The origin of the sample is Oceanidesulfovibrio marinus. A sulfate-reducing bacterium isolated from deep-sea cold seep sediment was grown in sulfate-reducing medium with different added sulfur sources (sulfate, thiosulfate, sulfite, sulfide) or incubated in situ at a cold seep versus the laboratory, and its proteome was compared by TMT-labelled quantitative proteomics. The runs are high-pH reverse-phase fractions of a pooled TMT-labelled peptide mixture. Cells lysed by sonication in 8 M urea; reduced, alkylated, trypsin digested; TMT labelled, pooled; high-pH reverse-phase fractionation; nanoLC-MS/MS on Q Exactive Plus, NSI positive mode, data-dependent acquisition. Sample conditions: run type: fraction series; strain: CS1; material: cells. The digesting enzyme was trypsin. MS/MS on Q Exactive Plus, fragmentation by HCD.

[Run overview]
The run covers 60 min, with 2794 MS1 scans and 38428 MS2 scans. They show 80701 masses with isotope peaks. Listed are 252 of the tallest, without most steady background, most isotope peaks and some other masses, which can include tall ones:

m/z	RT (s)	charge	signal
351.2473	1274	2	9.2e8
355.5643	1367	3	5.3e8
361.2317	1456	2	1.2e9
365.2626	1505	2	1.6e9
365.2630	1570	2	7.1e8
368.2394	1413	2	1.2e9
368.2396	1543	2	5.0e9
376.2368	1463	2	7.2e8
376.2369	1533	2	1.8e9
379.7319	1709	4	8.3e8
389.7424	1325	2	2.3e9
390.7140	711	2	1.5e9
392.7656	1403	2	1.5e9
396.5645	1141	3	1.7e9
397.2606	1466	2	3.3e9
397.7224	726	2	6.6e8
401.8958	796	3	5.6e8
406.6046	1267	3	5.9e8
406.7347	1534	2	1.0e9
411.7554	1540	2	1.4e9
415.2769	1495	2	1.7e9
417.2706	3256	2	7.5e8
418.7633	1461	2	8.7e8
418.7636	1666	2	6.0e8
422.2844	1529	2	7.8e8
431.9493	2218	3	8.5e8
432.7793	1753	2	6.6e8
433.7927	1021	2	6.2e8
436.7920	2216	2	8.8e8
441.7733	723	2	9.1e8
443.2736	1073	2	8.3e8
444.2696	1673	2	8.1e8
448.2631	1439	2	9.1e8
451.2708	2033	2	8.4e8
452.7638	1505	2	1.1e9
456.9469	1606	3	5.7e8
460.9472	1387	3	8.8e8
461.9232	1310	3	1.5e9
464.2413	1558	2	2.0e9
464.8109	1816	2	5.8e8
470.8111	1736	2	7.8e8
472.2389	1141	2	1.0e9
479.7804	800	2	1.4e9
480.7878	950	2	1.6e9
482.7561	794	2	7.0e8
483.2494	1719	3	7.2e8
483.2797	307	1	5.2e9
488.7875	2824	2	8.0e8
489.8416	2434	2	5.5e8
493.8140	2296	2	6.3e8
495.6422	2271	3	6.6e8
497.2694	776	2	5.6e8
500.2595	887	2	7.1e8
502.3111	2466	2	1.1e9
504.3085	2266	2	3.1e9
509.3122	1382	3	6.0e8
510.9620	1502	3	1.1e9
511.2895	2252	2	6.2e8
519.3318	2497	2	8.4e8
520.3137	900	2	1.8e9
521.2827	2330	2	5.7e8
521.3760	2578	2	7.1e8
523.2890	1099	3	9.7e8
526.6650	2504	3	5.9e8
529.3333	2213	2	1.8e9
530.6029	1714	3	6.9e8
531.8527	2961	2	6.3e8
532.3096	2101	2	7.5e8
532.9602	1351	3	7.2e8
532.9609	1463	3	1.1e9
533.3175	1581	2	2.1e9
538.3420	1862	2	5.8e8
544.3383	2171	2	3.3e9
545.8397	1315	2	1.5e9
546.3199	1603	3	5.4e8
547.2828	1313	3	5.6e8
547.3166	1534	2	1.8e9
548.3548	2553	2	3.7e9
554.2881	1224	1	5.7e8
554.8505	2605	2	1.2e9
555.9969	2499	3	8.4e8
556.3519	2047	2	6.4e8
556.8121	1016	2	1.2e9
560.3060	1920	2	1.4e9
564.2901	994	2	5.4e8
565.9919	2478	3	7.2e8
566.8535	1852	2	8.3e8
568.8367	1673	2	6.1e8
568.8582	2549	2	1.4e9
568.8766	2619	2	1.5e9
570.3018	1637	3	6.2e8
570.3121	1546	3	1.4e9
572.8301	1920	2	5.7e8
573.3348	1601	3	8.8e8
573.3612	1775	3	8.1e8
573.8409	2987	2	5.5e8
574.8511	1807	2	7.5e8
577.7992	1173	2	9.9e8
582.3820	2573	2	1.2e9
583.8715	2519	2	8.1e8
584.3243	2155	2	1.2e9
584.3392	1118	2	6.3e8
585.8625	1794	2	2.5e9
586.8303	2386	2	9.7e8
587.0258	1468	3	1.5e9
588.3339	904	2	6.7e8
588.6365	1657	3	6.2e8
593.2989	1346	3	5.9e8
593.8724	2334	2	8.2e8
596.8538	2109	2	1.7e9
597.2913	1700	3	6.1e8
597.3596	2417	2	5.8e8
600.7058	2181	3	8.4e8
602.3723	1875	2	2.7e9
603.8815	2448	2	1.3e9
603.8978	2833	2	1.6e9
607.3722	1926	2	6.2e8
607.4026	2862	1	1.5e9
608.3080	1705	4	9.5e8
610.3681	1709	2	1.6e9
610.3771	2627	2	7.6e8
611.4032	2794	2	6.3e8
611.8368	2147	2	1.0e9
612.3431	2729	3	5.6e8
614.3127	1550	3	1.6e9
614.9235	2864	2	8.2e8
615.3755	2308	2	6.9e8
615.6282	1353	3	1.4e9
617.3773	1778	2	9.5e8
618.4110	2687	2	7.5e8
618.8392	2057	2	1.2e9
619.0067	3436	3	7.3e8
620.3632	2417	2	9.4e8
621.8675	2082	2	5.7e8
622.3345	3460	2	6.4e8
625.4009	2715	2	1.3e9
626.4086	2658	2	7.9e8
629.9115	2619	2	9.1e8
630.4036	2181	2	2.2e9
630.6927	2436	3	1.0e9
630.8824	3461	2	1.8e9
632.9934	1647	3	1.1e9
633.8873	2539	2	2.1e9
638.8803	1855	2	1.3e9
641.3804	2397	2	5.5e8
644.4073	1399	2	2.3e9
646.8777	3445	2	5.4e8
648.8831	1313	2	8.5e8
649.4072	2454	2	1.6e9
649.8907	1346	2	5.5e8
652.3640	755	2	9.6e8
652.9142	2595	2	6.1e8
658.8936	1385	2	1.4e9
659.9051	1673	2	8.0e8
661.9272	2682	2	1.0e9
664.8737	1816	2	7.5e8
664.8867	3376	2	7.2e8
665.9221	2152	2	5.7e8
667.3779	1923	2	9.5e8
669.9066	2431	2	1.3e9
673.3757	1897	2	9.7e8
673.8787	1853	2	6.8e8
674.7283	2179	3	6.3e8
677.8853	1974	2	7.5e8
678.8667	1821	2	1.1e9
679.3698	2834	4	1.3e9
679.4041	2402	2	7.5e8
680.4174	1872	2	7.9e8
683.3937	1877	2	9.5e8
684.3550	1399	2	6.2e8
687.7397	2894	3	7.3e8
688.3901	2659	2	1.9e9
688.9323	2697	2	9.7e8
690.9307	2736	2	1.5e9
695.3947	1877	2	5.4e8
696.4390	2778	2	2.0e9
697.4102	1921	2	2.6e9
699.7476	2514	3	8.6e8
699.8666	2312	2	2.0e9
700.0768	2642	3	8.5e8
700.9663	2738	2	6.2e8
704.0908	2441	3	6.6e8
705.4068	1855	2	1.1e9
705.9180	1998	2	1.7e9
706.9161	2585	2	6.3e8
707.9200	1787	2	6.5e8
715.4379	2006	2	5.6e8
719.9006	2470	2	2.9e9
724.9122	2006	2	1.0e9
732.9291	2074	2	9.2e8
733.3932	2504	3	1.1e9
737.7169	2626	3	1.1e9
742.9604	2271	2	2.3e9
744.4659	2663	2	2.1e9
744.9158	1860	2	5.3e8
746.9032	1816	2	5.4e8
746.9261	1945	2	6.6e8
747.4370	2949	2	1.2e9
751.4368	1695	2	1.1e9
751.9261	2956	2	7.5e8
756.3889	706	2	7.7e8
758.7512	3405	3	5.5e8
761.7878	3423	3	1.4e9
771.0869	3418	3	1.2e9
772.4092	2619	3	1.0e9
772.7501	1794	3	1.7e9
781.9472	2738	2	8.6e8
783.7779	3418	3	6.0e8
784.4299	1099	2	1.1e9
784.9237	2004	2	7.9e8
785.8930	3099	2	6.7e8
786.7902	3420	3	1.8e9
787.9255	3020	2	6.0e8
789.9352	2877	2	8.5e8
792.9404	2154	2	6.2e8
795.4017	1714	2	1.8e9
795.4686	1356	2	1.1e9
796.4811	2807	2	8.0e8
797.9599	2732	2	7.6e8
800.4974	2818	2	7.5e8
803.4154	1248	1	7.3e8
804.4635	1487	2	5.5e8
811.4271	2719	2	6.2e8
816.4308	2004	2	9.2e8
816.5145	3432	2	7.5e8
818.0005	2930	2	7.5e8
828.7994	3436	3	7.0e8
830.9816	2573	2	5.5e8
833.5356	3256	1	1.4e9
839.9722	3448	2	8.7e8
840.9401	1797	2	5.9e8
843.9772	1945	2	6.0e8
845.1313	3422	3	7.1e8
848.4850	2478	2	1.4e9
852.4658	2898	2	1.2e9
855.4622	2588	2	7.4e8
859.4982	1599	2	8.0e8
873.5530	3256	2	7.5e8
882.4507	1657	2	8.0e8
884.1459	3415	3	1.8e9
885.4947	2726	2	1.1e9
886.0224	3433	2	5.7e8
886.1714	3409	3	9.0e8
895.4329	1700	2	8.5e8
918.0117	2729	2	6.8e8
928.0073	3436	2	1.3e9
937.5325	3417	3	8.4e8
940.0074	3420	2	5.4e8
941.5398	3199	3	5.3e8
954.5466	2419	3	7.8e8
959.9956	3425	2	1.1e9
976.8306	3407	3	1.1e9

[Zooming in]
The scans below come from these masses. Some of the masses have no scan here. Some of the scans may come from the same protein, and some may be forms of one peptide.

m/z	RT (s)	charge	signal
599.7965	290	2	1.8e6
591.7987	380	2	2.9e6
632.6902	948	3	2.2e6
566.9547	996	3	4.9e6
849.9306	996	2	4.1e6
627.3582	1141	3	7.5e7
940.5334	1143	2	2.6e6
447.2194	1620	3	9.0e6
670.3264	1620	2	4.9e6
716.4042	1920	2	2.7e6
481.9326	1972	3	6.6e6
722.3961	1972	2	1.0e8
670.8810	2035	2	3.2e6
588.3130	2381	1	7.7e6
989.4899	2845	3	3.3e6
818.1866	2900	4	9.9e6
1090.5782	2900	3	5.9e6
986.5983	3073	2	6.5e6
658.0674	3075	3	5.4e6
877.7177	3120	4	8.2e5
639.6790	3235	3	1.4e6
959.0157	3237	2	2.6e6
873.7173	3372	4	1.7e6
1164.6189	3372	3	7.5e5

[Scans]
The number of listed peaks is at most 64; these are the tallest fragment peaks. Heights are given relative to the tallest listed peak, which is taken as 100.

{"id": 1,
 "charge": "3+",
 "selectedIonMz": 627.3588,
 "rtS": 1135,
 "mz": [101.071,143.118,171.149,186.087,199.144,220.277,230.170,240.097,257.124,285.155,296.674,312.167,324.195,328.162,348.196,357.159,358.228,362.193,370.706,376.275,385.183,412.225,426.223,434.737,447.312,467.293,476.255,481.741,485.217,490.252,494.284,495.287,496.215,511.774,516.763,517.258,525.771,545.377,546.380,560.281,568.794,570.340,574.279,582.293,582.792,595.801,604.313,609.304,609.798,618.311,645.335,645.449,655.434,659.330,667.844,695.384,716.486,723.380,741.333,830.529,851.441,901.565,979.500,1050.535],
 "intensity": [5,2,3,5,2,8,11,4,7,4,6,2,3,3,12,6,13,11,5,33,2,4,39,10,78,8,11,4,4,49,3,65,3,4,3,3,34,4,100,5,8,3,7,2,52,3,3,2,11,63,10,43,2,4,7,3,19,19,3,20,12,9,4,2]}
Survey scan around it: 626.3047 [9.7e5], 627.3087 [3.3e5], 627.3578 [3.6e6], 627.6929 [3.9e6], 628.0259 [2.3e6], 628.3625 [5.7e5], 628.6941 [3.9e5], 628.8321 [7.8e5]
Sequence: [+229.1629]-QHPMQQANAVVAK[+229.1629]
Confidence: 0.99
Could also be: n/a
Source protein: HPF/RaiA family ribosome-associated protein (DQK91_18340, A0A6P1ZBH0)
Peak assignments: y1 +K[+229.1629] (376.275), y2 +A (447.312), y3 +V (546.380), y4 +V (645.449), y5 +A (716.486), y6 +N (830.529), y7 +A (901.565), b1 +[+229.1629]-Q (358.228), b2 +H (495.287), b3++ +P (296.674), b4 +M (723.380), b4++ (362.193), b5 +Q (851.441), b5++ (426.223), b6 +Q (979.500), b6++ (490.252), b7 +A (1050.535), b7++ (525.771), b8++ +N (582.792), b9++ +A (618.311), b10++ +V (667.844), b6-NH3++ (481.741), b7-H2O++ (516.763), b7-NH3++ (517.258), b8-NH3++ (574.279), b9-H2O++ (609.304), b9-NH3++ (609.798), b10-NH3++ (659.330), a2 (467.293), a4 (695.384), int VV-CO (171.149), int AN (186.087), int VV (199.144), int QQ (257.124), int NAV (285.155), int QQA (328.162), int PMQ (357.159), int QANA (385.183), int PMQQ (485.217), immonium Q (101.071), whole tag (230.170)

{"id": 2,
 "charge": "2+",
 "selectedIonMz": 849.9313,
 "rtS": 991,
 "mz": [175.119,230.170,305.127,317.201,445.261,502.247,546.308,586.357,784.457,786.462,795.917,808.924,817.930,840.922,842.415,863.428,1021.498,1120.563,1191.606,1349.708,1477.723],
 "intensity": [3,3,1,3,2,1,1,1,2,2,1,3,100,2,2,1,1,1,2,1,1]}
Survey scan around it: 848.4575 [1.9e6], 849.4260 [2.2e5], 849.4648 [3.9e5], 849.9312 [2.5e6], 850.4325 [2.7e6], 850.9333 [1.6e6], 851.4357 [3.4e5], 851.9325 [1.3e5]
Sequence: [+229.1629]-SQTSTESAVASVM[+15.9949]R
Confidence: 0.90
Could also be: n/a
Source protein: Chemotaxis protein (DQK91_12130, A0A6P1ZGZ8)
Peak assignments: y1 +R (175.119), b1 +[+229.1629]-S (317.201), b2 +Q (445.261), b3 +T (546.308), b6 +STE (863.428), b8 +SA (1021.498), b9 +V (1120.563), b10 +A (1191.606), y2-NH3 (305.127), parent-CH4SO++ (817.930), parent-H2O++ (840.922), whole tag (230.170)

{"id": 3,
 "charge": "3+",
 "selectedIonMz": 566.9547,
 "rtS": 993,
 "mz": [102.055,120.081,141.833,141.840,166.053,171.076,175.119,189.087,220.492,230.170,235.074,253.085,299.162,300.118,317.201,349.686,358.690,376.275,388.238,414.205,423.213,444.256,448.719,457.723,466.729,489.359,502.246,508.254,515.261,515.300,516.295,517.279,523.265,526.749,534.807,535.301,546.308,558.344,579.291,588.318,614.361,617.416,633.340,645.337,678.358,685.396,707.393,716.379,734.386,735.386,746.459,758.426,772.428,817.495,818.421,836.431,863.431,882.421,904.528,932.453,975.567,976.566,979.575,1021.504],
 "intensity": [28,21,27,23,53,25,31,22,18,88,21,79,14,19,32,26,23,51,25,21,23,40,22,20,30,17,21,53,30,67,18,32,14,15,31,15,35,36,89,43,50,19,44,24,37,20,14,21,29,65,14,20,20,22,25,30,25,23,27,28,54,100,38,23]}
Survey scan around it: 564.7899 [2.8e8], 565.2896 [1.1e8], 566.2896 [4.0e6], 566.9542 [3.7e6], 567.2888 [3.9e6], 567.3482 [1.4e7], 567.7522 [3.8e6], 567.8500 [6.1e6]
Same neutral mass as scan 2, in a different charge state and at about the same time. Recurring here: scan 2's b1, b3, b6, b8 and y1.
Sequence: [+229.1629]-SQTSTESAVASVM[+15.9949]R
Confidence: 0.99
Could also be: n/a
Source protein: Chemotaxis protein (DQK91_12130, A0A6P1ZGZ8)
Peak assignments: y1 +R (175.119), y4 +SVM[+15.9949] (508.254), y5 +A (579.291), y6 +V (678.358), y8 +SA (836.431), b1 +[+229.1629]-S (317.201), b3 +QT (546.308), b4 +S (633.340), b5 +T (734.386), b6 +E (863.431), b8 +SA (1021.504), y4-CH4SO (444.256), y6-CH4SO (614.361), y7-CH4SO (685.396), y8-CH4SO (772.428), y8-H2O (818.421), b5-H2O (716.379), b7-H2O (932.453), immonium E (102.055), whole tag (230.170)

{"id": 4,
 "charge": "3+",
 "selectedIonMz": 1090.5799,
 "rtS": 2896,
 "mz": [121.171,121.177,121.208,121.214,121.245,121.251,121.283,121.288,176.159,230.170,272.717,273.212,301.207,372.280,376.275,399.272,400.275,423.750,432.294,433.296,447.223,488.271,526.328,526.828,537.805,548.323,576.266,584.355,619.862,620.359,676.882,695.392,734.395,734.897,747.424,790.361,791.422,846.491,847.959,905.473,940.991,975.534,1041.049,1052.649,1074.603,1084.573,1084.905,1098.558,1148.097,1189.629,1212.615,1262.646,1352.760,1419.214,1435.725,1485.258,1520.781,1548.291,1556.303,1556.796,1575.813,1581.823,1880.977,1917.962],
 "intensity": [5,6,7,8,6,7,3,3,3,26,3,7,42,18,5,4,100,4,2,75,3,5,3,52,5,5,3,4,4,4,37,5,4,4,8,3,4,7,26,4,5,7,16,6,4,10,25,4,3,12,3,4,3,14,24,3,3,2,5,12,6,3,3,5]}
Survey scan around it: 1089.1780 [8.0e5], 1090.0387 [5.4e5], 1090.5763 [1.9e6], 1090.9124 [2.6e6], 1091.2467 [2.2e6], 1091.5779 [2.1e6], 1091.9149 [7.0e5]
Sequence: [+229.1629]-AVPSYVEVDSIADLNDNADK[+229.1629]FDGK[+229.1629]
Confidence: 0.99
Could also be: n/a
Source protein: Glycine betaine ABC transporter substrate-binding protein (E8L03_01720, A0ABX6NBV0)
Peak assignments: y1 +K[+229.1629] (376.275), y2 +G (433.296), y3 +D (548.323), y4 +F (695.392), y5 +K[+229.1629] (1052.649), y5++ (526.828), y7++ +AD (619.862), y8 +N (1352.760), y8++ (676.882), y9++ +D (734.395), y10 +N (1581.823), y10++ (791.422), y11++ +L (847.959), y12++ +D (905.473), y13 +A (1880.977), y13++ (940.991), y15++ +SI (1041.049), y16++ +D (1098.558), y17++ +V (1148.097), y18++ +E (1212.615), y22++ (1435.725), y23++ +V (1485.258), b1 +[+229.1629]-A (301.207), b2 +V (400.275), b4 +PS (584.355), b5 +Y (747.424), b6 +V (846.491), b7 +E (975.534), b8 +V (1074.603), b9 +D (1189.629), b13 (1575.813), b16 +LND (1917.962), b22++ (1419.214), a1 (273.212), a2 (372.280), parent-H2O+++ (1084.573), parent-NH3+++ (1084.905), int VPSY (447.223), int PSYVE (576.266), int DK[+229.1629]F (620.359), whole tag (230.170), y9++ isotope (734.897)

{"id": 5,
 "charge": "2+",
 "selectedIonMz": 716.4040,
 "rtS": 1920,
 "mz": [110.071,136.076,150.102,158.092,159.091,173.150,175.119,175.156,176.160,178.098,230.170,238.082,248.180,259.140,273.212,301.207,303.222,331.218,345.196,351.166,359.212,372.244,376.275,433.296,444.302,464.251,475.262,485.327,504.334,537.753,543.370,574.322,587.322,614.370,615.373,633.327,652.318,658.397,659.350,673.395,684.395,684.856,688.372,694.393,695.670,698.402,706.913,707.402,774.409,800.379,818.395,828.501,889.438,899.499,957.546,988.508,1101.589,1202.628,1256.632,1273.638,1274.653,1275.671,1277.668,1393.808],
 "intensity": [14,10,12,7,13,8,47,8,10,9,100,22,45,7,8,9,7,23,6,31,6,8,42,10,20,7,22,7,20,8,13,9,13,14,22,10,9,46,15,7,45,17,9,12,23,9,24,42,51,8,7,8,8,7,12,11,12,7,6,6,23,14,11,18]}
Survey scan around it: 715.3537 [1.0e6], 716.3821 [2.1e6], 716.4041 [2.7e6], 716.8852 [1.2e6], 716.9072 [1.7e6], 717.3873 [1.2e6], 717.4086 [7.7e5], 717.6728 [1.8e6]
Sequence: [+229.1629]-TLVDGLEAQTR
Confidence: 0.99
Could also be: n/a
Source protein: RidA family protein (DQK91_04795, A0A6P1ZKY4)
Peak assignments: y1 +R (175.119), y4 +AQT (475.262), y7 +GLE (774.409), y8 +D (889.438), y9 +V (988.508), y10 +L (1101.589), b1 +[+229.1629]-T (331.218), b2 +L (444.302), b3 +V (543.370), b4 +D (658.397), b6 +GL (828.501), b7 +E (957.546), y1-NH3 (158.092), y2-NH3 (259.140), a1 (303.222), parent-H2O++ (707.402), whole tag (230.170)

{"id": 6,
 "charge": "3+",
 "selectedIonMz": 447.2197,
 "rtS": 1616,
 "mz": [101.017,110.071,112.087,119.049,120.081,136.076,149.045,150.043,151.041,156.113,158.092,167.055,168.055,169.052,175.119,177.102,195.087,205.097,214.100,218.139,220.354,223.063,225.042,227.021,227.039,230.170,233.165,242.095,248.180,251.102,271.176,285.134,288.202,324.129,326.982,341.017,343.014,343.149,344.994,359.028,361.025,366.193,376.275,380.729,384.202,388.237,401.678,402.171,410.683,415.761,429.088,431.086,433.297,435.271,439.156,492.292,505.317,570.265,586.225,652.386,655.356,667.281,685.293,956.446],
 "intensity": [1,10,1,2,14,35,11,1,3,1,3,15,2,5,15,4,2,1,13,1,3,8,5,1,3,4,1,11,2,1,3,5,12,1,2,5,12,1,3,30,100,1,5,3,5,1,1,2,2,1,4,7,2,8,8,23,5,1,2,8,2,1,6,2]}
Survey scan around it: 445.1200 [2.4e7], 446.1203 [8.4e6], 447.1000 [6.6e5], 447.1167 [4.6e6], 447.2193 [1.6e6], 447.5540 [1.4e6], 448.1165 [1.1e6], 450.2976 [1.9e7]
Sequence: VFHGEDYGFLR
Confidence: 0.99
Could also be: n/a
Source protein: HPF/RaiA family ribosome-associated protein (DQK91_18340, A0A6P1ZBH0)
Peak assignments: y1 +R (175.119), y2 +L (288.202), y3 +F (435.271), y3++ (218.139), y4 +G (492.292), y5 +Y (655.356), y8 +GED (956.446), b3 +VFH (384.202), b5 +GE (570.265), b6 +D (685.293), b6++ (343.149), y1-NH3 (158.092), y2-NH3 (271.176), b3-H2O (366.193), b6-H2O (667.281), int HGE (324.129), int HGED (439.156), immonium H (110.071), immonium R-NH3 (112.087), immonium F (120.081), immonium Y (136.076)

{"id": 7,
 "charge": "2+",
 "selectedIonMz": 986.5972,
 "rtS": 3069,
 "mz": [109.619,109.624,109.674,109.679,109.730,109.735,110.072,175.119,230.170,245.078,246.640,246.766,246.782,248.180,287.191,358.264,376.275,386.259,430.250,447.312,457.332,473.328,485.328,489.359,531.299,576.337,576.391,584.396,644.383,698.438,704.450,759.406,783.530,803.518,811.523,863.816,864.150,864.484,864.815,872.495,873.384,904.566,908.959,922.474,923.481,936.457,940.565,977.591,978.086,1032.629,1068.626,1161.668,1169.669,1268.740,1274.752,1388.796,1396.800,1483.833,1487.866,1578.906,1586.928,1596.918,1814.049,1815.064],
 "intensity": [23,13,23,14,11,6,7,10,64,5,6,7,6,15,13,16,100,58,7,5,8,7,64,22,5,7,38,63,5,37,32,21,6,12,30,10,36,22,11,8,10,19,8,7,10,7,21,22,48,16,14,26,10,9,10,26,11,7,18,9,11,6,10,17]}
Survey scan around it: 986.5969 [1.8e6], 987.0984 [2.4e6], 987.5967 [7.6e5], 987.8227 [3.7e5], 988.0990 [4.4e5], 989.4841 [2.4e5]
Sequence: [+229.1629]-GVVVNIEQTVQSIK[+229.1629]
Confidence: 0.99
Could also be: n/a
Source protein: Cell division protein FtsA (ftsA, A0A6P1ZMZ6)
Peak assignments: y1 +K[+229.1629] (376.275), y2 +I (489.359), y3 +S (576.391), y4 +Q (704.450), y5 +V (803.518), y6 +T (904.566), y7 +Q (1032.629), y8 +E (1161.668), y9 +I (1274.752), y10 +N (1388.796), y11 +V (1487.866), y12 +V (1586.928), b1 +[+229.1629]-G (287.191), b2 +V (386.259), b3 +V (485.328), b4 +V (584.396), b5 +N (698.438), b6 +I (811.523), b7 +E (940.565), b8 +Q (1068.626), b9 +T (1169.669), b10 +V (1268.740), b11 +Q (1396.800), b12 +S (1483.833), b13 +I (1596.918), b13-H2O (1578.906), a2 (358.264), a3 (457.332), a6 (783.530), parent-H2O++ (977.591), parent-NH3++ (978.086), whole tag (230.170)

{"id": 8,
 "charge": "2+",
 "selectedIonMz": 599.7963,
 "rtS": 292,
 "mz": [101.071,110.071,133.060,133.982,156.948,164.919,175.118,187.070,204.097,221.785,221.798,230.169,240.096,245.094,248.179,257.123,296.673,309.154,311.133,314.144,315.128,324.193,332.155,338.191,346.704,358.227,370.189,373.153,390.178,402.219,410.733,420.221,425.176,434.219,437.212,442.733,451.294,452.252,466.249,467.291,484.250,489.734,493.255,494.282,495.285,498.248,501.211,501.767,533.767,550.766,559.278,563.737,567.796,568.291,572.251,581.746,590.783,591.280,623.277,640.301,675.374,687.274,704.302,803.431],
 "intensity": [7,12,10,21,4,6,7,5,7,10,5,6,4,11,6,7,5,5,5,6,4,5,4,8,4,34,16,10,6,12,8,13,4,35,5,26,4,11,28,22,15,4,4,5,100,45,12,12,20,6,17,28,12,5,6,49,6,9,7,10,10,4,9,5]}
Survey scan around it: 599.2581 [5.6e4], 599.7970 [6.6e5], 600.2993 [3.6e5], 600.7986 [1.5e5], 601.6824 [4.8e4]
Sequence: [+229.1629]-QHPM[+15.9949]QQAN
Confidence: 0.99
Could also be: n/a
Source protein: HPF/RaiA family ribosome-associated protein (DQK91_18340, A0A6P1ZBH0)
Peak assignments: y1 +N (133.060), y2 +A (204.097), y3 +Q (332.155), y6 +PM[+15.9949]Q (704.302), b1 +[+229.1629]-Q (358.227), b2 +H (495.285), b4++ +PM[+15.9949] (370.189), b5++ +Q (434.219), b6++ +Q (498.248), b7++ +A (533.767), y2-NH3 (187.070), y3-H2O (314.144), y3-NH3 (315.128), y6-CH4SO (640.301), y6-NH3 (687.274), b4-CH4SO (675.374), b5-CH4SO (803.431), b6-NH3++ (489.734), a2 (467.291), parent-CH4SO++ (567.796), parent-H2O++ (590.783), parent-NH3++ (591.280), int PM[+15.9949] (245.094), int QQ (257.123), int PM[+15.9949]Q (373.153), int PM[+15.9949]QQ (501.211), int PM[+15.9949]QQA (572.251), immonium Q (101.071), immonium H (110.071), whole tag (230.169)

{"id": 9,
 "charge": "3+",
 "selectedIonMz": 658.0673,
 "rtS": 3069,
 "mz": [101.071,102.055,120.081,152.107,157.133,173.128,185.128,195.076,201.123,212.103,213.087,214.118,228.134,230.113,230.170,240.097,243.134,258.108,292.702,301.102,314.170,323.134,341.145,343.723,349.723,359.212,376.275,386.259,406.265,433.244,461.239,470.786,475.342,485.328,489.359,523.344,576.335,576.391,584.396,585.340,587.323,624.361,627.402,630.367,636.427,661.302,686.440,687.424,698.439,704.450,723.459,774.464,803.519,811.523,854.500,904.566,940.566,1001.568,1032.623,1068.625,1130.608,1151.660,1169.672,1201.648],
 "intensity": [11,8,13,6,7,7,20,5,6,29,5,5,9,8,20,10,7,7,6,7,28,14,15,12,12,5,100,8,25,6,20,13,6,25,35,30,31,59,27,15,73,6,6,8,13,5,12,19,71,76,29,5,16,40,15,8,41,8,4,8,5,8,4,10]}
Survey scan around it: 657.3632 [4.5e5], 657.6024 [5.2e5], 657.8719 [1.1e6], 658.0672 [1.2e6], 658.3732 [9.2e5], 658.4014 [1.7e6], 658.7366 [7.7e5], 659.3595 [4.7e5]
The same neutral mass as scan 7, at another charge and at about the same time. Recurring here: scan 7's b9, y1, y2, y3, y4, y5, y6 and y7.
Sequence: [+229.1629]-GVVVNIEQTVQSIK[+229.1629]
Confidence: 0.99
Could also be: n/a
Source protein: Cell division protein FtsA (ftsA, A0A6P1ZMZ6)
Peak assignments: y1 +K[+229.1629] (376.275), y2 +I (489.359), y3 +S (576.391), y4 +Q (704.450), y5 +V (803.519), y6 +T (904.566), y7 +Q (1032.623), b2 +[+229.1629]-GV (386.259), b3 +V (485.328), b4 +V (584.396), b5 +N (698.439), b6 +I (811.523), b7 +E (940.566), b8 +Q (1068.625), b9 +T (1169.672), y4-H2O (686.440), y4-NH3 (687.424), y4-H2O++ (343.723), b9-H2O (1151.660), int TV-CO (173.128), int TV (201.123), int QT-H2O (212.103), int VN (214.118), int NI (228.134), int QT (230.113), int EQ-H2O (240.097), int IE (243.134), int EQ (258.108), immonium Q (101.071), immonium E (102.055), whole tag (230.170)

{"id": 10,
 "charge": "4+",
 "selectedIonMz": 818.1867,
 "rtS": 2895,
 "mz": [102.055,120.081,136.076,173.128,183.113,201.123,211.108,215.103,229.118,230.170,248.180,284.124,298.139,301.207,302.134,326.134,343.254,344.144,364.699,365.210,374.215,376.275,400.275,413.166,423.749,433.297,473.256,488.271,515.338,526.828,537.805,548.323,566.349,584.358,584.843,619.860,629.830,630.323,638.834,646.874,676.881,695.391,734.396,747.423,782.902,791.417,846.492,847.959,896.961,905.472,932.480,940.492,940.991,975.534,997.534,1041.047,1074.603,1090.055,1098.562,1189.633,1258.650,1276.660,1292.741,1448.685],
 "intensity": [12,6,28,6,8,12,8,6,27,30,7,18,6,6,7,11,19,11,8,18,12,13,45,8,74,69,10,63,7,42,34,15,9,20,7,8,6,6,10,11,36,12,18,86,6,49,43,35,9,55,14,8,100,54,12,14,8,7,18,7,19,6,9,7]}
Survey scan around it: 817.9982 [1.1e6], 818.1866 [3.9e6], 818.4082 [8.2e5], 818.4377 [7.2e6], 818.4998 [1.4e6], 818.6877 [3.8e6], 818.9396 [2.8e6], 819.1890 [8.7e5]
Same neutral mass as scan 4, in a different charge state and at about the same time. Recurring here: scan 4's y8++, y9++, y10++, y11++, y12++, y13++, y15++ and y16++.
Sequence: [+229.1629]-AVPSYVEVDSIADLNDNADK[+229.1629]FDGK[+229.1629]
Confidence: 0.99
Could also be: n/a
Source protein: Glycine betaine ABC transporter substrate-binding protein (E8L03_01720, A0ABX6NBV0)
Peak assignments: y1 +K[+229.1629] (376.275), y2 +G (433.297), y3 +D (548.323), y4 +F (695.391), y5++ +K[+229.1629] (526.828), y7++ +AD (619.860), y8++ +N (676.881), y9++ +D (734.396), y10++ +N (791.417), y11++ +L (847.959), y12++ +D (905.472), y13++ +A (940.991), y14++ +I (997.534), y15++ +S (1041.047), y16++ +D (1098.562), b1 +[+229.1629]-A (301.207), b2 +V (400.275), b4 +PS (584.358), b5 +Y (747.423), b6 +V (846.492), b7 +E (975.534), b8 +V (1074.603), b9 +D (1189.633), b10 +S (1276.660), y10-NH3++ (782.902), y12-NH3++ (896.961), y13-NH3++ (932.480), y16-NH3++ (1090.055), b4-H2O (566.349), b10-H2O (1258.650), int SI-CO (173.128), int SI-H2O (183.113), int SI (201.123), int VE-H2O (211.108), int VD (215.103), int VE (229.118), int VDS-H2O (284.124), int VDS (302.134), int EVD-H2O (326.134), int EVD (344.144), immonium E (102.055), immonium F (120.081), immonium Y (136.076), whole tag (230.170)

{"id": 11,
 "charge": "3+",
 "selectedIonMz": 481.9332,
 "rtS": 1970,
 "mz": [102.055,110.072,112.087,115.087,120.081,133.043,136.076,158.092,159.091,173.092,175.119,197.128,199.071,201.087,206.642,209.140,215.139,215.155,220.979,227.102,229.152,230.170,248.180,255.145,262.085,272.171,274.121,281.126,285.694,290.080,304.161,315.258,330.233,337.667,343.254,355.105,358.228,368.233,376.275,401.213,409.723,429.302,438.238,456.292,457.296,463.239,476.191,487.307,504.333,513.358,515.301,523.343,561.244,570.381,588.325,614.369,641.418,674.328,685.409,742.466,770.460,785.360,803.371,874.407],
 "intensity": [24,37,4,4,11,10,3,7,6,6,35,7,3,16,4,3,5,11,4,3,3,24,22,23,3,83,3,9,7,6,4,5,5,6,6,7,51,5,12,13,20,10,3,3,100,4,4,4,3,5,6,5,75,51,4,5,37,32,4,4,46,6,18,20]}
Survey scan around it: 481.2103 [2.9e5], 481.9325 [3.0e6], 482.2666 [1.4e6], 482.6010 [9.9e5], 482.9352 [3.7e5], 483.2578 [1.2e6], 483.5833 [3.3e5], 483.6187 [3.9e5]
Sequence: [+229.1629]-QVLAEIC[+57.0215]EPR
Confidence: 0.99
Could also be: n/a
Source protein: Cell division protein FtsA (ftsA, A0A6P1ZMZ6)
Peak assignments: y1 +R (175.119), y2 +P (272.171), y3 +E (401.213), y4 +C[+57.0215] (561.244), y4++ (281.126), y5 +I (674.328), y5++ (337.667), y6 +E (803.371), y7 +A (874.407), b1 +[+229.1629]-Q (358.228), b2 +V (457.296), b3 +L (570.381), b4 +A (641.418), b5 +E (770.460), y1-NH3 (158.092), y2-NH3 (255.145), y6-H2O (785.360), a1 (330.233), a2 (429.302), a5 (742.466), int AE-CO (173.092), int AE (201.087), int EP (227.102), int C[+57.0215]E-CO (262.085), int IC[+57.0215] (274.121), int C[+57.0215]E (290.080), immonium E (102.055), immonium R-NH3 (112.087), immonium C(cam) (133.043), whole tag (230.170)

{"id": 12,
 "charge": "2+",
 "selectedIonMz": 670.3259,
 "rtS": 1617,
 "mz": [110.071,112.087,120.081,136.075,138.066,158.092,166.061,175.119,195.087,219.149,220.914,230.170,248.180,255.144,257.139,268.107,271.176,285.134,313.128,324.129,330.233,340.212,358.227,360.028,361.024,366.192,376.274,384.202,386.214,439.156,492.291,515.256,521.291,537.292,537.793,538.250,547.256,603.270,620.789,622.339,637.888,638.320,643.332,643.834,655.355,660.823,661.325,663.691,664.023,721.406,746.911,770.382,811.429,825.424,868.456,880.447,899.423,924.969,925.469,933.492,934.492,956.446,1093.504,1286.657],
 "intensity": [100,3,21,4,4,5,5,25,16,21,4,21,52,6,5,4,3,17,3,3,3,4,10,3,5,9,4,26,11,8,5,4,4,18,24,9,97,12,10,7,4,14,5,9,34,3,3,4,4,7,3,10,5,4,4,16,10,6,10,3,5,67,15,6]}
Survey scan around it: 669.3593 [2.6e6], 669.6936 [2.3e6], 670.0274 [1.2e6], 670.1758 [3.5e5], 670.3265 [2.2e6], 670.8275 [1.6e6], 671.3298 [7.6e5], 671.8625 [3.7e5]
Same neutral mass as scan 6, in a different charge state and at about the same time. The peaks in common include scan 6's b3, y1, y4, y5 and y8.
Sequence: VFHGEDYGFLR
Confidence: 0.99
Could also be: n/a
Source protein: HPF/RaiA family ribosome-associated protein (DQK91_18340, A0A6P1ZBH0)
Peak assignments: y1 +R (175.119), y4 +GFL (492.291), y5 +Y (655.355), y6 +D (770.382), y7 +E (899.423), y8 +G (956.446), y9 +H (1093.504), y9++ (547.256), y10++ +F (620.789), b3 +VFH (384.202), y1-NH3 (158.092), y2-NH3 (271.176), y9-H2O++ (538.250), b3-H2O (366.192), a2 (219.149), int HG (195.087), int FH-CO (257.139), int FH (285.134), int HGE (324.129), int HGED (439.156), immonium H (110.071), immonium R-NH3 (112.087), immonium F (120.081), immonium Y (136.075)

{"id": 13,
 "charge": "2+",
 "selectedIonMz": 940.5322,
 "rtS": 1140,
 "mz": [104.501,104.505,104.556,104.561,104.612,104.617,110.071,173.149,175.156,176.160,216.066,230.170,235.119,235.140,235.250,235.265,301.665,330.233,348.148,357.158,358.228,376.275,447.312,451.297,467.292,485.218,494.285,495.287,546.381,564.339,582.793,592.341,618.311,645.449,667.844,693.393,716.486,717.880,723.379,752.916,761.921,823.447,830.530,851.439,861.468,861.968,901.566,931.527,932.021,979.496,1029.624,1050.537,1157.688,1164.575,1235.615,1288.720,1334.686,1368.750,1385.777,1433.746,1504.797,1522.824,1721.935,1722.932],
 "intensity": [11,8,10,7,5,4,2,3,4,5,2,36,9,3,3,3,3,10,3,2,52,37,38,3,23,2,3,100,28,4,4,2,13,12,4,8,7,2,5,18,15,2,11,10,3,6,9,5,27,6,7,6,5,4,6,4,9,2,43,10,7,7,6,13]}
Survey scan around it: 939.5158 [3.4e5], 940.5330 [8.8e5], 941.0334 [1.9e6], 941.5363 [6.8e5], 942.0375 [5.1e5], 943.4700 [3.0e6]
Same neutral mass as scan 1, in a different charge state and at about the same time. Shared peaks include that scan's b10++, y1, y2, y3, y4, y5, y6 and y7.
Sequence: [+229.1629]-QHPMQQANAVVAK[+229.1629]
Confidence: 0.99
Could also be: n/a
Source protein: HPF/RaiA family ribosome-associated protein (DQK91_18340, A0A6P1ZBH0)
Peak assignments: y1 +K[+229.1629] (376.275), y2 +A (447.312), y3 +V (546.381), y4 +V (645.449), y5 +A (716.486), y6 +N (830.530), y7 +A (901.566), y8 +Q (1029.624), y9 +Q (1157.688), y10 +M (1288.720), y11 +P (1385.777), y11++ (693.393), y12 +H (1522.824), y12++ (761.921), b1 +[+229.1629]-Q (358.228), b2 +H (495.287), b3 +P (592.341), b4 +M (723.379), b5 +Q (851.439), b6 +Q (979.496), b7 +A (1050.537), b8 +N (1164.575), b8++ (582.793), b9 +A (1235.615), b9++ (618.311), b10 +V (1334.686), b10++ (667.844), b11 +V (1433.746), b12 +A (1504.797), y11-NH3 (1368.750), a1 (330.233), a2 (467.292), a5 (823.447), parent-H2O++ (931.527), parent-NH3++ (932.021), int HP (235.119), int PMQ (357.158), int PMQQ (485.218), immonium H (110.071), whole tag (230.170)

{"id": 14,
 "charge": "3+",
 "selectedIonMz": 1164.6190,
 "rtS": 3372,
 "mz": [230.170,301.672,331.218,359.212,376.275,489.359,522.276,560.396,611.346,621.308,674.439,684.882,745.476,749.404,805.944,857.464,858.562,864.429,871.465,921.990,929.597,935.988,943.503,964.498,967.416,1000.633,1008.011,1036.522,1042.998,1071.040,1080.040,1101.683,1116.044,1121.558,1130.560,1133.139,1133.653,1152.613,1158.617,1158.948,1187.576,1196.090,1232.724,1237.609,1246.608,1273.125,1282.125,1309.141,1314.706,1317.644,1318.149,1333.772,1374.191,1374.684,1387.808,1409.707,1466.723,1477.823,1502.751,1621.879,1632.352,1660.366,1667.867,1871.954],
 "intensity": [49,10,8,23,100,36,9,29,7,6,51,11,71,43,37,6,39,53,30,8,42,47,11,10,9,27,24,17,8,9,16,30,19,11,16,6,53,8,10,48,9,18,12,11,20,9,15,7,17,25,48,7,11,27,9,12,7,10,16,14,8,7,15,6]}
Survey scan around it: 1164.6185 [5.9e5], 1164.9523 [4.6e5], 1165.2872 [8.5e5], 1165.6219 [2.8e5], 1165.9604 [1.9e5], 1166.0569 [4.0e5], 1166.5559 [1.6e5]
Sequence: [+229.1629]-EYNLDK[+229.1629]FELMEGSGSTMTAALANAIK[+229.1629]
Confidence: 0.99
Could also be: n/a
Source protein: Glycine betaine ABC transporter substrate-binding protein (E8L03_01720, A0ABX6NBV0)
Peak assignments: y1 +K[+229.1629] (376.275), y2 +I (489.359), y3 +A (560.396), y4 +N (674.439), y5 +A (745.476), y6 +L (858.562), y7 +A (929.597), y8 +A (1000.633), y9 +T (1101.683), y10 +M (1232.724), y11 +T (1333.772), y13 +GS (1477.823), y15 +GS (1621.879), y21++ (1314.706), b1 +[+229.1629]-E (359.212), b2 +Y (522.276), b4 +NL (749.404), b5 +D (864.429), b6++ +K[+229.1629] (611.346), b7++ +F (684.882), b9++ +EL (805.944), b10++ +M (871.465), b11++ +E (935.988), b12++ +G (964.498), b13++ +S (1008.011), b14++ +G (1036.522), b15++ +S (1080.040), b16++ +T (1130.560), b17++ +M (1196.090), b18++ +T (1246.608), b19++ +A (1282.125), b20++ +A (1317.644), b21++ +L (1374.191), b22++ +A (1409.707), b23++ +N (1466.723), b15-H2O++ (1071.040), b16-H2O++ (1121.558), b17-NH3++ (1187.576), b18-H2O++ (1237.609), b19-H2O++ (1273.125), b20-NH3++ (1309.141), a1 (331.218), parent-H2O+++ (1158.617), parent-NH3+++ (1158.948), whole tag (230.170), b20++ isotope (1318.149), b21++ isotope (1374.684)

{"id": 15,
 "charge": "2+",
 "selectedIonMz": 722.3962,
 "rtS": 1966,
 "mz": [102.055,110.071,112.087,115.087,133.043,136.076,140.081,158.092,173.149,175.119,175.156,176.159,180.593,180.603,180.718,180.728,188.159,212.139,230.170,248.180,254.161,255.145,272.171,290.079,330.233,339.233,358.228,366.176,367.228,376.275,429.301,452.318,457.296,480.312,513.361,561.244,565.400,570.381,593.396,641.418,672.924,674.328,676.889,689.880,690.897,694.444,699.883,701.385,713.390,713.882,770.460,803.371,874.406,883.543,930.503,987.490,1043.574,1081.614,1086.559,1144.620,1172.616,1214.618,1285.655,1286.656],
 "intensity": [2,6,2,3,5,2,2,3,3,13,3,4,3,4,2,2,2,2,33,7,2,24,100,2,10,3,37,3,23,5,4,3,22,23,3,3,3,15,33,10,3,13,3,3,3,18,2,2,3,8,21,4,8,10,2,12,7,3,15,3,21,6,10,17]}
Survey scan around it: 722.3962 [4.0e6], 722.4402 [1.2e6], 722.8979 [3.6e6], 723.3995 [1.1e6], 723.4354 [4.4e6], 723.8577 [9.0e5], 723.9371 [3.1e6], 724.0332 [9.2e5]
Same neutral mass as scan 11, at another charge and at about the same time. Shared peaks include scan 11's b4, b5, y1, y2, y4, y5, y6 and y7.
Sequence: [+229.1629]-QVLAEIC[+57.0215]EPR
Confidence: 0.99
Could also be: n/a
Source protein: Cell division protein FtsA (ftsA, A0A6P1ZMZ6)
Peak assignments: y1 +R (175.119), y2 +P (272.171), y4 +C[+57.0215]E (561.244), y5 +I (674.328), y6 +E (803.371), y7 +A (874.406), y8 +L (987.490), y9 +V (1086.559), b1 +[+229.1629]-Q (358.228), b2 +V (457.296), b3 +L (570.381), b4 +A (641.418), b5 +E (770.460), b6 +I (883.543), b7 +C[+57.0215] (1043.574), b8 +E (1172.616), y1-NH3 (158.092), y2-H2O (254.161), y2-NH3 (255.145), a1 (330.233), a2 (429.301), a8 (1144.620), parent-H2O++ (713.390), parent-NH3++ (713.882), int C[+57.0215]E (290.079), immonium E (102.055), immonium R-NH3 (112.087), immonium C(cam) (133.043), whole tag (230.170)

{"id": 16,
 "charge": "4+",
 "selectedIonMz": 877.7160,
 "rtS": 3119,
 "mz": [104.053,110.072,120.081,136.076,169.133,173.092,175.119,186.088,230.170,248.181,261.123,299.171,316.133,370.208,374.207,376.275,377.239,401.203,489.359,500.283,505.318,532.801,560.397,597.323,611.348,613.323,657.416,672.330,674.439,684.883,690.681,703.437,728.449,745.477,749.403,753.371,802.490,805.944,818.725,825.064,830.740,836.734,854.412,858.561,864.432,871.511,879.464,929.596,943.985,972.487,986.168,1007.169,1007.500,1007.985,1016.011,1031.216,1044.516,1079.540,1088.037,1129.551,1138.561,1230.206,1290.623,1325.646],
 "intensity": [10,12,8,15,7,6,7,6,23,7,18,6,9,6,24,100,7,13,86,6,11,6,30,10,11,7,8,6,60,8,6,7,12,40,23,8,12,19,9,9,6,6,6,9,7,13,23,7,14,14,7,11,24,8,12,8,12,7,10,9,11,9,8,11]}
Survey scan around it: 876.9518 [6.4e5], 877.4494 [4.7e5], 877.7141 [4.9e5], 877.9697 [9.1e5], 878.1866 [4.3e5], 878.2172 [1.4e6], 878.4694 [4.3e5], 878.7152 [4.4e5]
Against scan 14, the neutral mass is about 16.00 Da heavier. The peaks in common include that scan's b9++, y1, y2, y3, y4, y5, y6 and y7. Moved by the same mass, divided by the ion's charge: that scan's b10++ to 879.464, b11++ to 943.985, b12++ to 972.487, b13++ to 1016.011, b14++ to 1044.516.
Sequence: [+229.1629]-EYNLDK[+229.1629]FELM[+15.9949]EGSGSTMTAALANAIK[+229.1629]
Confidence: 0.99
Could also be: n/a
Source protein: Glycine betaine ABC transporter substrate-binding protein (E8L03_01720, A0ABX6NBV0)
Peak assignments: y1 +K[+229.1629] (376.275), y2 +I (489.359), y3 +A (560.397), y4 +N (674.439), y5 +A (745.477), y6 +L (858.561), y7 +A (929.596), b4 (749.403), b5 +D (864.432), b6++ +K[+229.1629] (611.348), b7++ +F (684.883), b9++ +EL (805.944), b10++ +M[+15.9949] (879.464), b11++ +E (943.985), b12++ +G (972.487), b13++ +S (1016.011), b14++ +G (1044.516), b15++ +S (1088.037), b16++ +T (1138.561), b20++ (1325.646), y4-NH3 (657.416), y5-NH3 (728.449), b13-NH3++ (1007.500), b16-H2O++ (1129.551), int TA (173.092), int AN (186.088), int LAN (299.171), int ALAN (370.208), immonium M (104.053), immonium F (120.081), immonium Y (136.076), whole tag (230.170)

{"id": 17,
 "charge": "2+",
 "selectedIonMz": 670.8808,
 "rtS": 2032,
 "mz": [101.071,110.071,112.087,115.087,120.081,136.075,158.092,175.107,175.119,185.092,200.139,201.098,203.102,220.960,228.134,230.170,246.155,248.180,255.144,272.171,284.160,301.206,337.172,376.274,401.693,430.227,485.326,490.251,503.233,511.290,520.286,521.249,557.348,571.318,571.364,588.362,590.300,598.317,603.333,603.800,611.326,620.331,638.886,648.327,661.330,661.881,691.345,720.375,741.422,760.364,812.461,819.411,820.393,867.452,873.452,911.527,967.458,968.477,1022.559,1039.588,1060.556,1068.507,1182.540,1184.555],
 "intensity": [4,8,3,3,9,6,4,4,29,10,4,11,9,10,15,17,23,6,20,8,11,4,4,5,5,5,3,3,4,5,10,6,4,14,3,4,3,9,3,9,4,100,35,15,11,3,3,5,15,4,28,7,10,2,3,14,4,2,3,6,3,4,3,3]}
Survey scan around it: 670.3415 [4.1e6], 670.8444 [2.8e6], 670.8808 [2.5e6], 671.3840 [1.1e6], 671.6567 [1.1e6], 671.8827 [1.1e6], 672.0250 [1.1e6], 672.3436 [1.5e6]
Sequence: TTVQVAGLPLDAR
Confidence: 0.99
Could also be: n/a
Source protein: RidA family protein (DQK91_04795, A0A6P1ZKY4)
Peak assignments: y1 +R (175.119), y2 +A (246.155), y5 +PLD (571.318), y7 +GL (741.422), y8 +A (812.461), y9 +V (911.527), y10 +Q (1039.588), b2 +TT (203.102), b4 +VQ (430.227), y1-NH3 (158.092), y10-NH3 (1022.559), b2-H2O (185.092), b3-H2O (284.160), b5-H2O (511.290), a2 (175.107), int VAG (228.134), immonium Q (101.071), immonium R-NH3 (112.087)

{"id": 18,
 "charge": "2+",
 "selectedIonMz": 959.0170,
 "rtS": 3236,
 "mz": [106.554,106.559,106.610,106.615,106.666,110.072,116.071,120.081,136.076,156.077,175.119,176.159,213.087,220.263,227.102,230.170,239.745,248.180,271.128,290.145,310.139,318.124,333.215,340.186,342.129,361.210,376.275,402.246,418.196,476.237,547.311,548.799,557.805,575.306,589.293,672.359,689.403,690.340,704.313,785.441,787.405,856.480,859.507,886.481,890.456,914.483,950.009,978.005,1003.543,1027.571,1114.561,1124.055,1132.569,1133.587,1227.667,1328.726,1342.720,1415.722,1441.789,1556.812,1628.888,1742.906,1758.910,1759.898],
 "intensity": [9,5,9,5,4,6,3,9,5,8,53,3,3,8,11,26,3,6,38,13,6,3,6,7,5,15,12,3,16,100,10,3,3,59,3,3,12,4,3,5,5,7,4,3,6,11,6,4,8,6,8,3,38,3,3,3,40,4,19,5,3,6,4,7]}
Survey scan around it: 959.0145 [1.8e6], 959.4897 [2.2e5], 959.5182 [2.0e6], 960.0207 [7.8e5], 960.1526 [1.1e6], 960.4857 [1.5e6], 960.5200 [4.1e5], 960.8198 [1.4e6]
Sequence: [+229.1629]-MDVPIEISITGIEDR
Confidence: 0.99
Could also be: n/a
Source protein: HPF/RaiA family ribosome-associated protein (DQK91_18340, A0A6P1ZBH0)
Peak assignments: y1 +R (175.119), y2 +D (290.145), y5 +GIE (589.293), y6 +T (690.340), y8 +SI (890.456), y9 +I (1003.543), y12 +PIE (1342.720), y13 +V (1441.789), y14 +D (1556.812), b1 +[+229.1629]-M (361.210), b2 +D (476.237), b3 +V (575.306), b4 +P (672.359), b5 +I (785.441), b6 +E (914.483), b7 +I (1027.571), b10 +SIT (1328.726), b14 (1742.906), a1 (333.215), a3 (547.311), parent-H2O++ (950.009), int PIE (340.186), whole tag (230.170)

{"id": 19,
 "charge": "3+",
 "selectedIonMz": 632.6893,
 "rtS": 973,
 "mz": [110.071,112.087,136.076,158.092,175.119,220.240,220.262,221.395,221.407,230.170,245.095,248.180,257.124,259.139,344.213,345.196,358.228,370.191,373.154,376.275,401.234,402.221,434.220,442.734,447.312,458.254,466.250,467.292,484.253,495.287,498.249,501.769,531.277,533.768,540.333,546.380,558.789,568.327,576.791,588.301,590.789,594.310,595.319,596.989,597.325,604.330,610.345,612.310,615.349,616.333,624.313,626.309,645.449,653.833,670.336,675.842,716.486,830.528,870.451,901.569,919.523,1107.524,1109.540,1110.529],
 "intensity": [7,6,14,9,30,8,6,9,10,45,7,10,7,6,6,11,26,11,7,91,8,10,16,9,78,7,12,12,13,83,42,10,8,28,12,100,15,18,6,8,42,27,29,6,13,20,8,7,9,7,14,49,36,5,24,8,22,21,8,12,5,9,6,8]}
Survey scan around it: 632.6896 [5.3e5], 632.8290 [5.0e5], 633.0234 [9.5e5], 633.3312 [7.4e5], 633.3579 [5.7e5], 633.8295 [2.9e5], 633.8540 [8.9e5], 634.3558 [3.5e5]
Compared with scan 1, this peptide measures about 15.99 Da heavier. Shared peaks include that scan's b2, y1, y2, y3, y4, y5, y6 and y7. Shifted by that mass, divided by the ion's charge: that scan's b4++ to 370.191, b5++ to 434.220, b6++ to 498.249, b7++ to 533.768, b8++ to 590.789.
Sequence: [+229.1629]-QHPM[+15.9949]QQANAVVAK[+229.1629]
Confidence: 0.99
Could also be: n/a
Source protein: HPF/RaiA family ribosome-associated protein (DQK91_18340, A0A6P1ZBH0)
Peak assignments: y1 +K[+229.1629] (376.275), y2 +A (447.312), y3 +V (546.380), y4 +V (645.449), y5 +A (716.486), y6 +N (830.528), y7 +A (901.569), b1 +[+229.1629]-Q (358.228), b2 +H (495.287), b4++ +PM[+15.9949] (370.191), b5++ +Q (434.220), b6++ +Q (498.249), b7++ +A (533.768), b8++ +N (590.789), b9++ +A (626.309), b10++ +V (675.842), a2 (467.292), int PM[+15.9949] (245.095), int QQ (257.124), int PM[+15.9949]Q (373.154), immonium H (110.071), whole tag (230.170)

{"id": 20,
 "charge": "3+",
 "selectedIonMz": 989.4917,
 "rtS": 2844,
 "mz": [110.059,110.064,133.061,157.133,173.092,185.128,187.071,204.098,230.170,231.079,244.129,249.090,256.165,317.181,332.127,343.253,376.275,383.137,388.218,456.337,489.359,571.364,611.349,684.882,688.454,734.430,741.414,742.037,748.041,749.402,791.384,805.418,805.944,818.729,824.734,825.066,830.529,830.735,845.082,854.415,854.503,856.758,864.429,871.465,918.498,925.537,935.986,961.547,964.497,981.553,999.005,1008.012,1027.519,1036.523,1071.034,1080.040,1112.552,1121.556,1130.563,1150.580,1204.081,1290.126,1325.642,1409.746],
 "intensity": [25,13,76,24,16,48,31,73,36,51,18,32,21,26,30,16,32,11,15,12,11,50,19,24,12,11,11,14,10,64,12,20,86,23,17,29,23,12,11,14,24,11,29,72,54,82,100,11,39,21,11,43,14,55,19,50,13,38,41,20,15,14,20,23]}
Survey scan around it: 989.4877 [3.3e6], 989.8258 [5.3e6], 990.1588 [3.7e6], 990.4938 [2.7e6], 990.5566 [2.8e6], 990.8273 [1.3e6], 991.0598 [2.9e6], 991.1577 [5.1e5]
Relative to scan 16, this peptide measures about 541.38 Da lighter. Recurring here: scan 16's b4, b5, b6++, b7++, b9++ and b20++. Moved by the same mass: scan 16's y4 to 133.061 (y1 here), y5 to 204.098 (y2 here), y6 to 317.181 (y3 here), y7 to 388.218 (y4 here).
Sequence: [+229.1629]-EYNLDK[+229.1629]FELMEGSGSTM[+15.9949]TAALAN
Confidence: 0.99
Could also be: n/a
Source protein: Glycine betaine ABC transporter substrate-binding protein (E8L03_01720, A0ABX6NBV0)
Peak assignments: y1 +N (133.061), y2 +A (204.098), y3 +L (317.181), y4 +A (388.218), b4 (749.402), b5 +D (864.429), b6++ +K[+229.1629] (611.349), b7++ +F (684.882), b9++ +EL (805.944), b10++ +M (871.465), b11++ +E (935.986), b12++ +G (964.497), b13++ +S (1008.012), b14++ +G (1036.523), b15++ +S (1080.040), b16++ +T (1130.563), b17++ +M[+15.9949] (1204.081), b19++ +TA (1290.126), b20++ +A (1325.642), y2-NH3 (187.071), b13-H2O++ (999.005), b14-H2O++ (1027.519), b15-H2O++ (1071.034), b16-H2O++ (1121.556), int AL-CO (157.133), int TA (173.092), int AL (185.128), int TM[+15.9949]-H2O (231.079), int TAA (244.129), int TM[+15.9949] (249.090), int AAL (256.165), whole tag (230.170)

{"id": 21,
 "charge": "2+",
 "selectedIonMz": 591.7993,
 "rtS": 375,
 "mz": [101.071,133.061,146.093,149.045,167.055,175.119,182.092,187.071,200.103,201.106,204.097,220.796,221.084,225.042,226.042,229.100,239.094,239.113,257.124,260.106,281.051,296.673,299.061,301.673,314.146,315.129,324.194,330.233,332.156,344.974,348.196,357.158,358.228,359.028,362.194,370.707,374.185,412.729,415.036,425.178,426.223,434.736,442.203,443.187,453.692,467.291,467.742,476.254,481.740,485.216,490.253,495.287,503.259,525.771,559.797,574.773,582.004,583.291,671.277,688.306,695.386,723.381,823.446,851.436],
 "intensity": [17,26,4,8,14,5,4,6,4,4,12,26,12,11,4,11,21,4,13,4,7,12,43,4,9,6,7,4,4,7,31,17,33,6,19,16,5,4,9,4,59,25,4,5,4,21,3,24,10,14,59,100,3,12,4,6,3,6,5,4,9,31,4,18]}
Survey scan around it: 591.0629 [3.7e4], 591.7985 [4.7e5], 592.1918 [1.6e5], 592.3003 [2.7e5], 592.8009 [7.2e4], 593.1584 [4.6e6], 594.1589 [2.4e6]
Relative to scan 8, this peptide measures about 15.99 Da lighter. The peaks in common include scan 8's b1, b2, y1, y2 and y3. Moved by the same mass, divided by the ion's charge: that scan's b4++ to 362.194, b5++ to 426.223, b6++ to 490.253, b7++ to 525.771, y6 to 688.306.
Sequence: [+229.1629]-QHPMQQAN
Confidence: 0.99
Could also be: n/a
Source protein: HPF/RaiA family ribosome-associated protein (DQK91_18340, A0A6P1ZBH0)
Peak assignments: y1 +N (133.061), y2 +A (204.097), y3 +Q (332.156), y6 +PMQ (688.306), b1 +[+229.1629]-Q (358.228), b2 +H (495.287), b4 +PM (723.381), b4++ (362.194), b5 +Q (851.436), b5++ (426.223), b6++ +Q (490.253), b7++ +A (525.771), y2-NH3 (187.071), y3-H2O (314.146), y3-NH3 (315.129), y4-H2O (442.203), y4-NH3 (443.187), y6-NH3 (671.277), b6-NH3++ (481.740), a1 (330.233), a2 (467.291), a4 (695.386), a5 (823.446), int QA (200.103), int PM-CO (201.106), int PM (229.100), int QQ (257.124), int MQ (260.106), int PMQ (357.158), int PMQQ (485.216), immonium Q (101.071)

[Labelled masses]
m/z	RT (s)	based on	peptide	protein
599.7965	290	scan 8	[+229.1629]-QHPM[+15.9949]QQAN	HPF/RaiA family ribosome-associated protein (A0A6P1ZBH0)
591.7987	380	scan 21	[+229.1629]-QHPMQQAN	HPF/RaiA family ribosome-associated protein (A0A6P1ZBH0)
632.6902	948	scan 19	[+229.1629]-QHPM[+15.9949]QQANAVVAK[+229.1629]	HPF/RaiA family ribosome-associated protein (A0A6P1ZBH0)
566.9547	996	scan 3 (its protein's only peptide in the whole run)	[+229.1629]-SQTSTESAVASVM[+15.9949]R	Chemotaxis protein (A0A6P1ZGZ8) (rests on one peptide)
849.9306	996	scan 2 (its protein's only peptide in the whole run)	[+229.1629]-SQTSTESAVASVM[+15.9949]R	Chemotaxis protein (A0A6P1ZGZ8) (rests on one peptide)
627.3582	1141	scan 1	[+229.1629]-QHPMQQANAVVAK[+229.1629]	HPF/RaiA family ribosome-associated protein (A0A6P1ZBH0)
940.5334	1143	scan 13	[+229.1629]-QHPMQQANAVVAK[+229.1629]	HPF/RaiA family ribosome-associated protein (A0A6P1ZBH0)
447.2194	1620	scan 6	VFHGEDYGFLR	HPF/RaiA family ribosome-associated protein (A0A6P1ZBH0)
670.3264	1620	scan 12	VFHGEDYGFLR	HPF/RaiA family ribosome-associated protein (A0A6P1ZBH0)
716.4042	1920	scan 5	[+229.1629]-TLVDGLEAQTR	RidA family protein (A0A6P1ZKY4)
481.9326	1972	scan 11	[+229.1629]-QVLAEIC[+57.0215]EPR	ftsA
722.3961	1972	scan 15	[+229.1629]-QVLAEIC[+57.0215]EPR	ftsA
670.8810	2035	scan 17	TTVQVAGLPLDAR	RidA family protein (A0A6P1ZKY4)
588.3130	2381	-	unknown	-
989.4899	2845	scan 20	[+229.1629]-EYNLDK[+229.1629]FELMEGSGSTM[+15.9949]TAALAN	Glycine betaine ABC transporter substrate-binding protein (A0ABX6NBV0)
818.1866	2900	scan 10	[+229.1629]-AVPSYVEVDSIADLNDNADK[+229.1629]FDGK[+229.1629]	Glycine betaine ABC transporter substrate-binding protein (A0ABX6NBV0)
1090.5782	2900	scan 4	[+229.1629]-AVPSYVEVDSIADLNDNADK[+229.1629]FDGK[+229.1629]	Glycine betaine ABC transporter substrate-binding protein (A0ABX6NBV0)
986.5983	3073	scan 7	[+229.1629]-GVVVNIEQTVQSIK[+229.1629]	ftsA
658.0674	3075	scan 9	[+229.1629]-GVVVNIEQTVQSIK[+229.1629]	ftsA
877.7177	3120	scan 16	[+229.1629]-EYNLDK[+229.1629]FELM[+15.9949]EGSGSTMTAALANAIK[+229.1629]	Glycine betaine ABC transporter substrate-binding protein (A0ABX6NBV0)
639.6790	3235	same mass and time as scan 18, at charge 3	[+229.1629]-MDVPIEISITGIEDR	HPF/RaiA family ribosome-associated protein (A0A6P1ZBH0)
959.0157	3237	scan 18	[+229.1629]-MDVPIEISITGIEDR	HPF/RaiA family ribosome-associated protein (A0A6P1ZBH0)
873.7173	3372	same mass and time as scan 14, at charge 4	[+229.1629]-EYNLDK[+229.1629]FELMEGSGSTMTAALANAIK[+229.1629]	Glycine betaine ABC transporter substrate-binding protein (A0ABX6NBV0)
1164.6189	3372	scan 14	[+229.1629]-EYNLDK[+229.1629]FELMEGSGSTMTAALANAIK[+229.1629]	Glycine betaine ABC transporter substrate-binding protein (A0ABX6NBV0)

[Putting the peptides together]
- Scans 1, 6, 8, 12, 13, 18, 19 and 21: 4 peptides of HPF/RaiA family ribosome-associated protein (DQK91_18340, A0A6P1ZBH0). These scans cover residues 1-15 and 114-137 of its 189 residues.
- Scans 4, 10, 14, 16 and 20: 3 peptides of Glycine betaine ABC transporter substrate-binding protein (E8L03_01720, A0ABX6NBV0). These scans cover residues 115-138 and 158-183 of its 286 residues.
- Scans 5 and 17: 2 peptides of RidA family protein (DQK91_04795, A0A6P1ZKY4). These scans cover residues 40-50 and 102-114 of its 124 residues.
- Scans 7, 9, 11 and 15: 2 peptides of Cell division protein FtsA (ftsA, A0A6P1ZMZ6). These scans cover residues 45-58 and 287-296 of its 408 residues.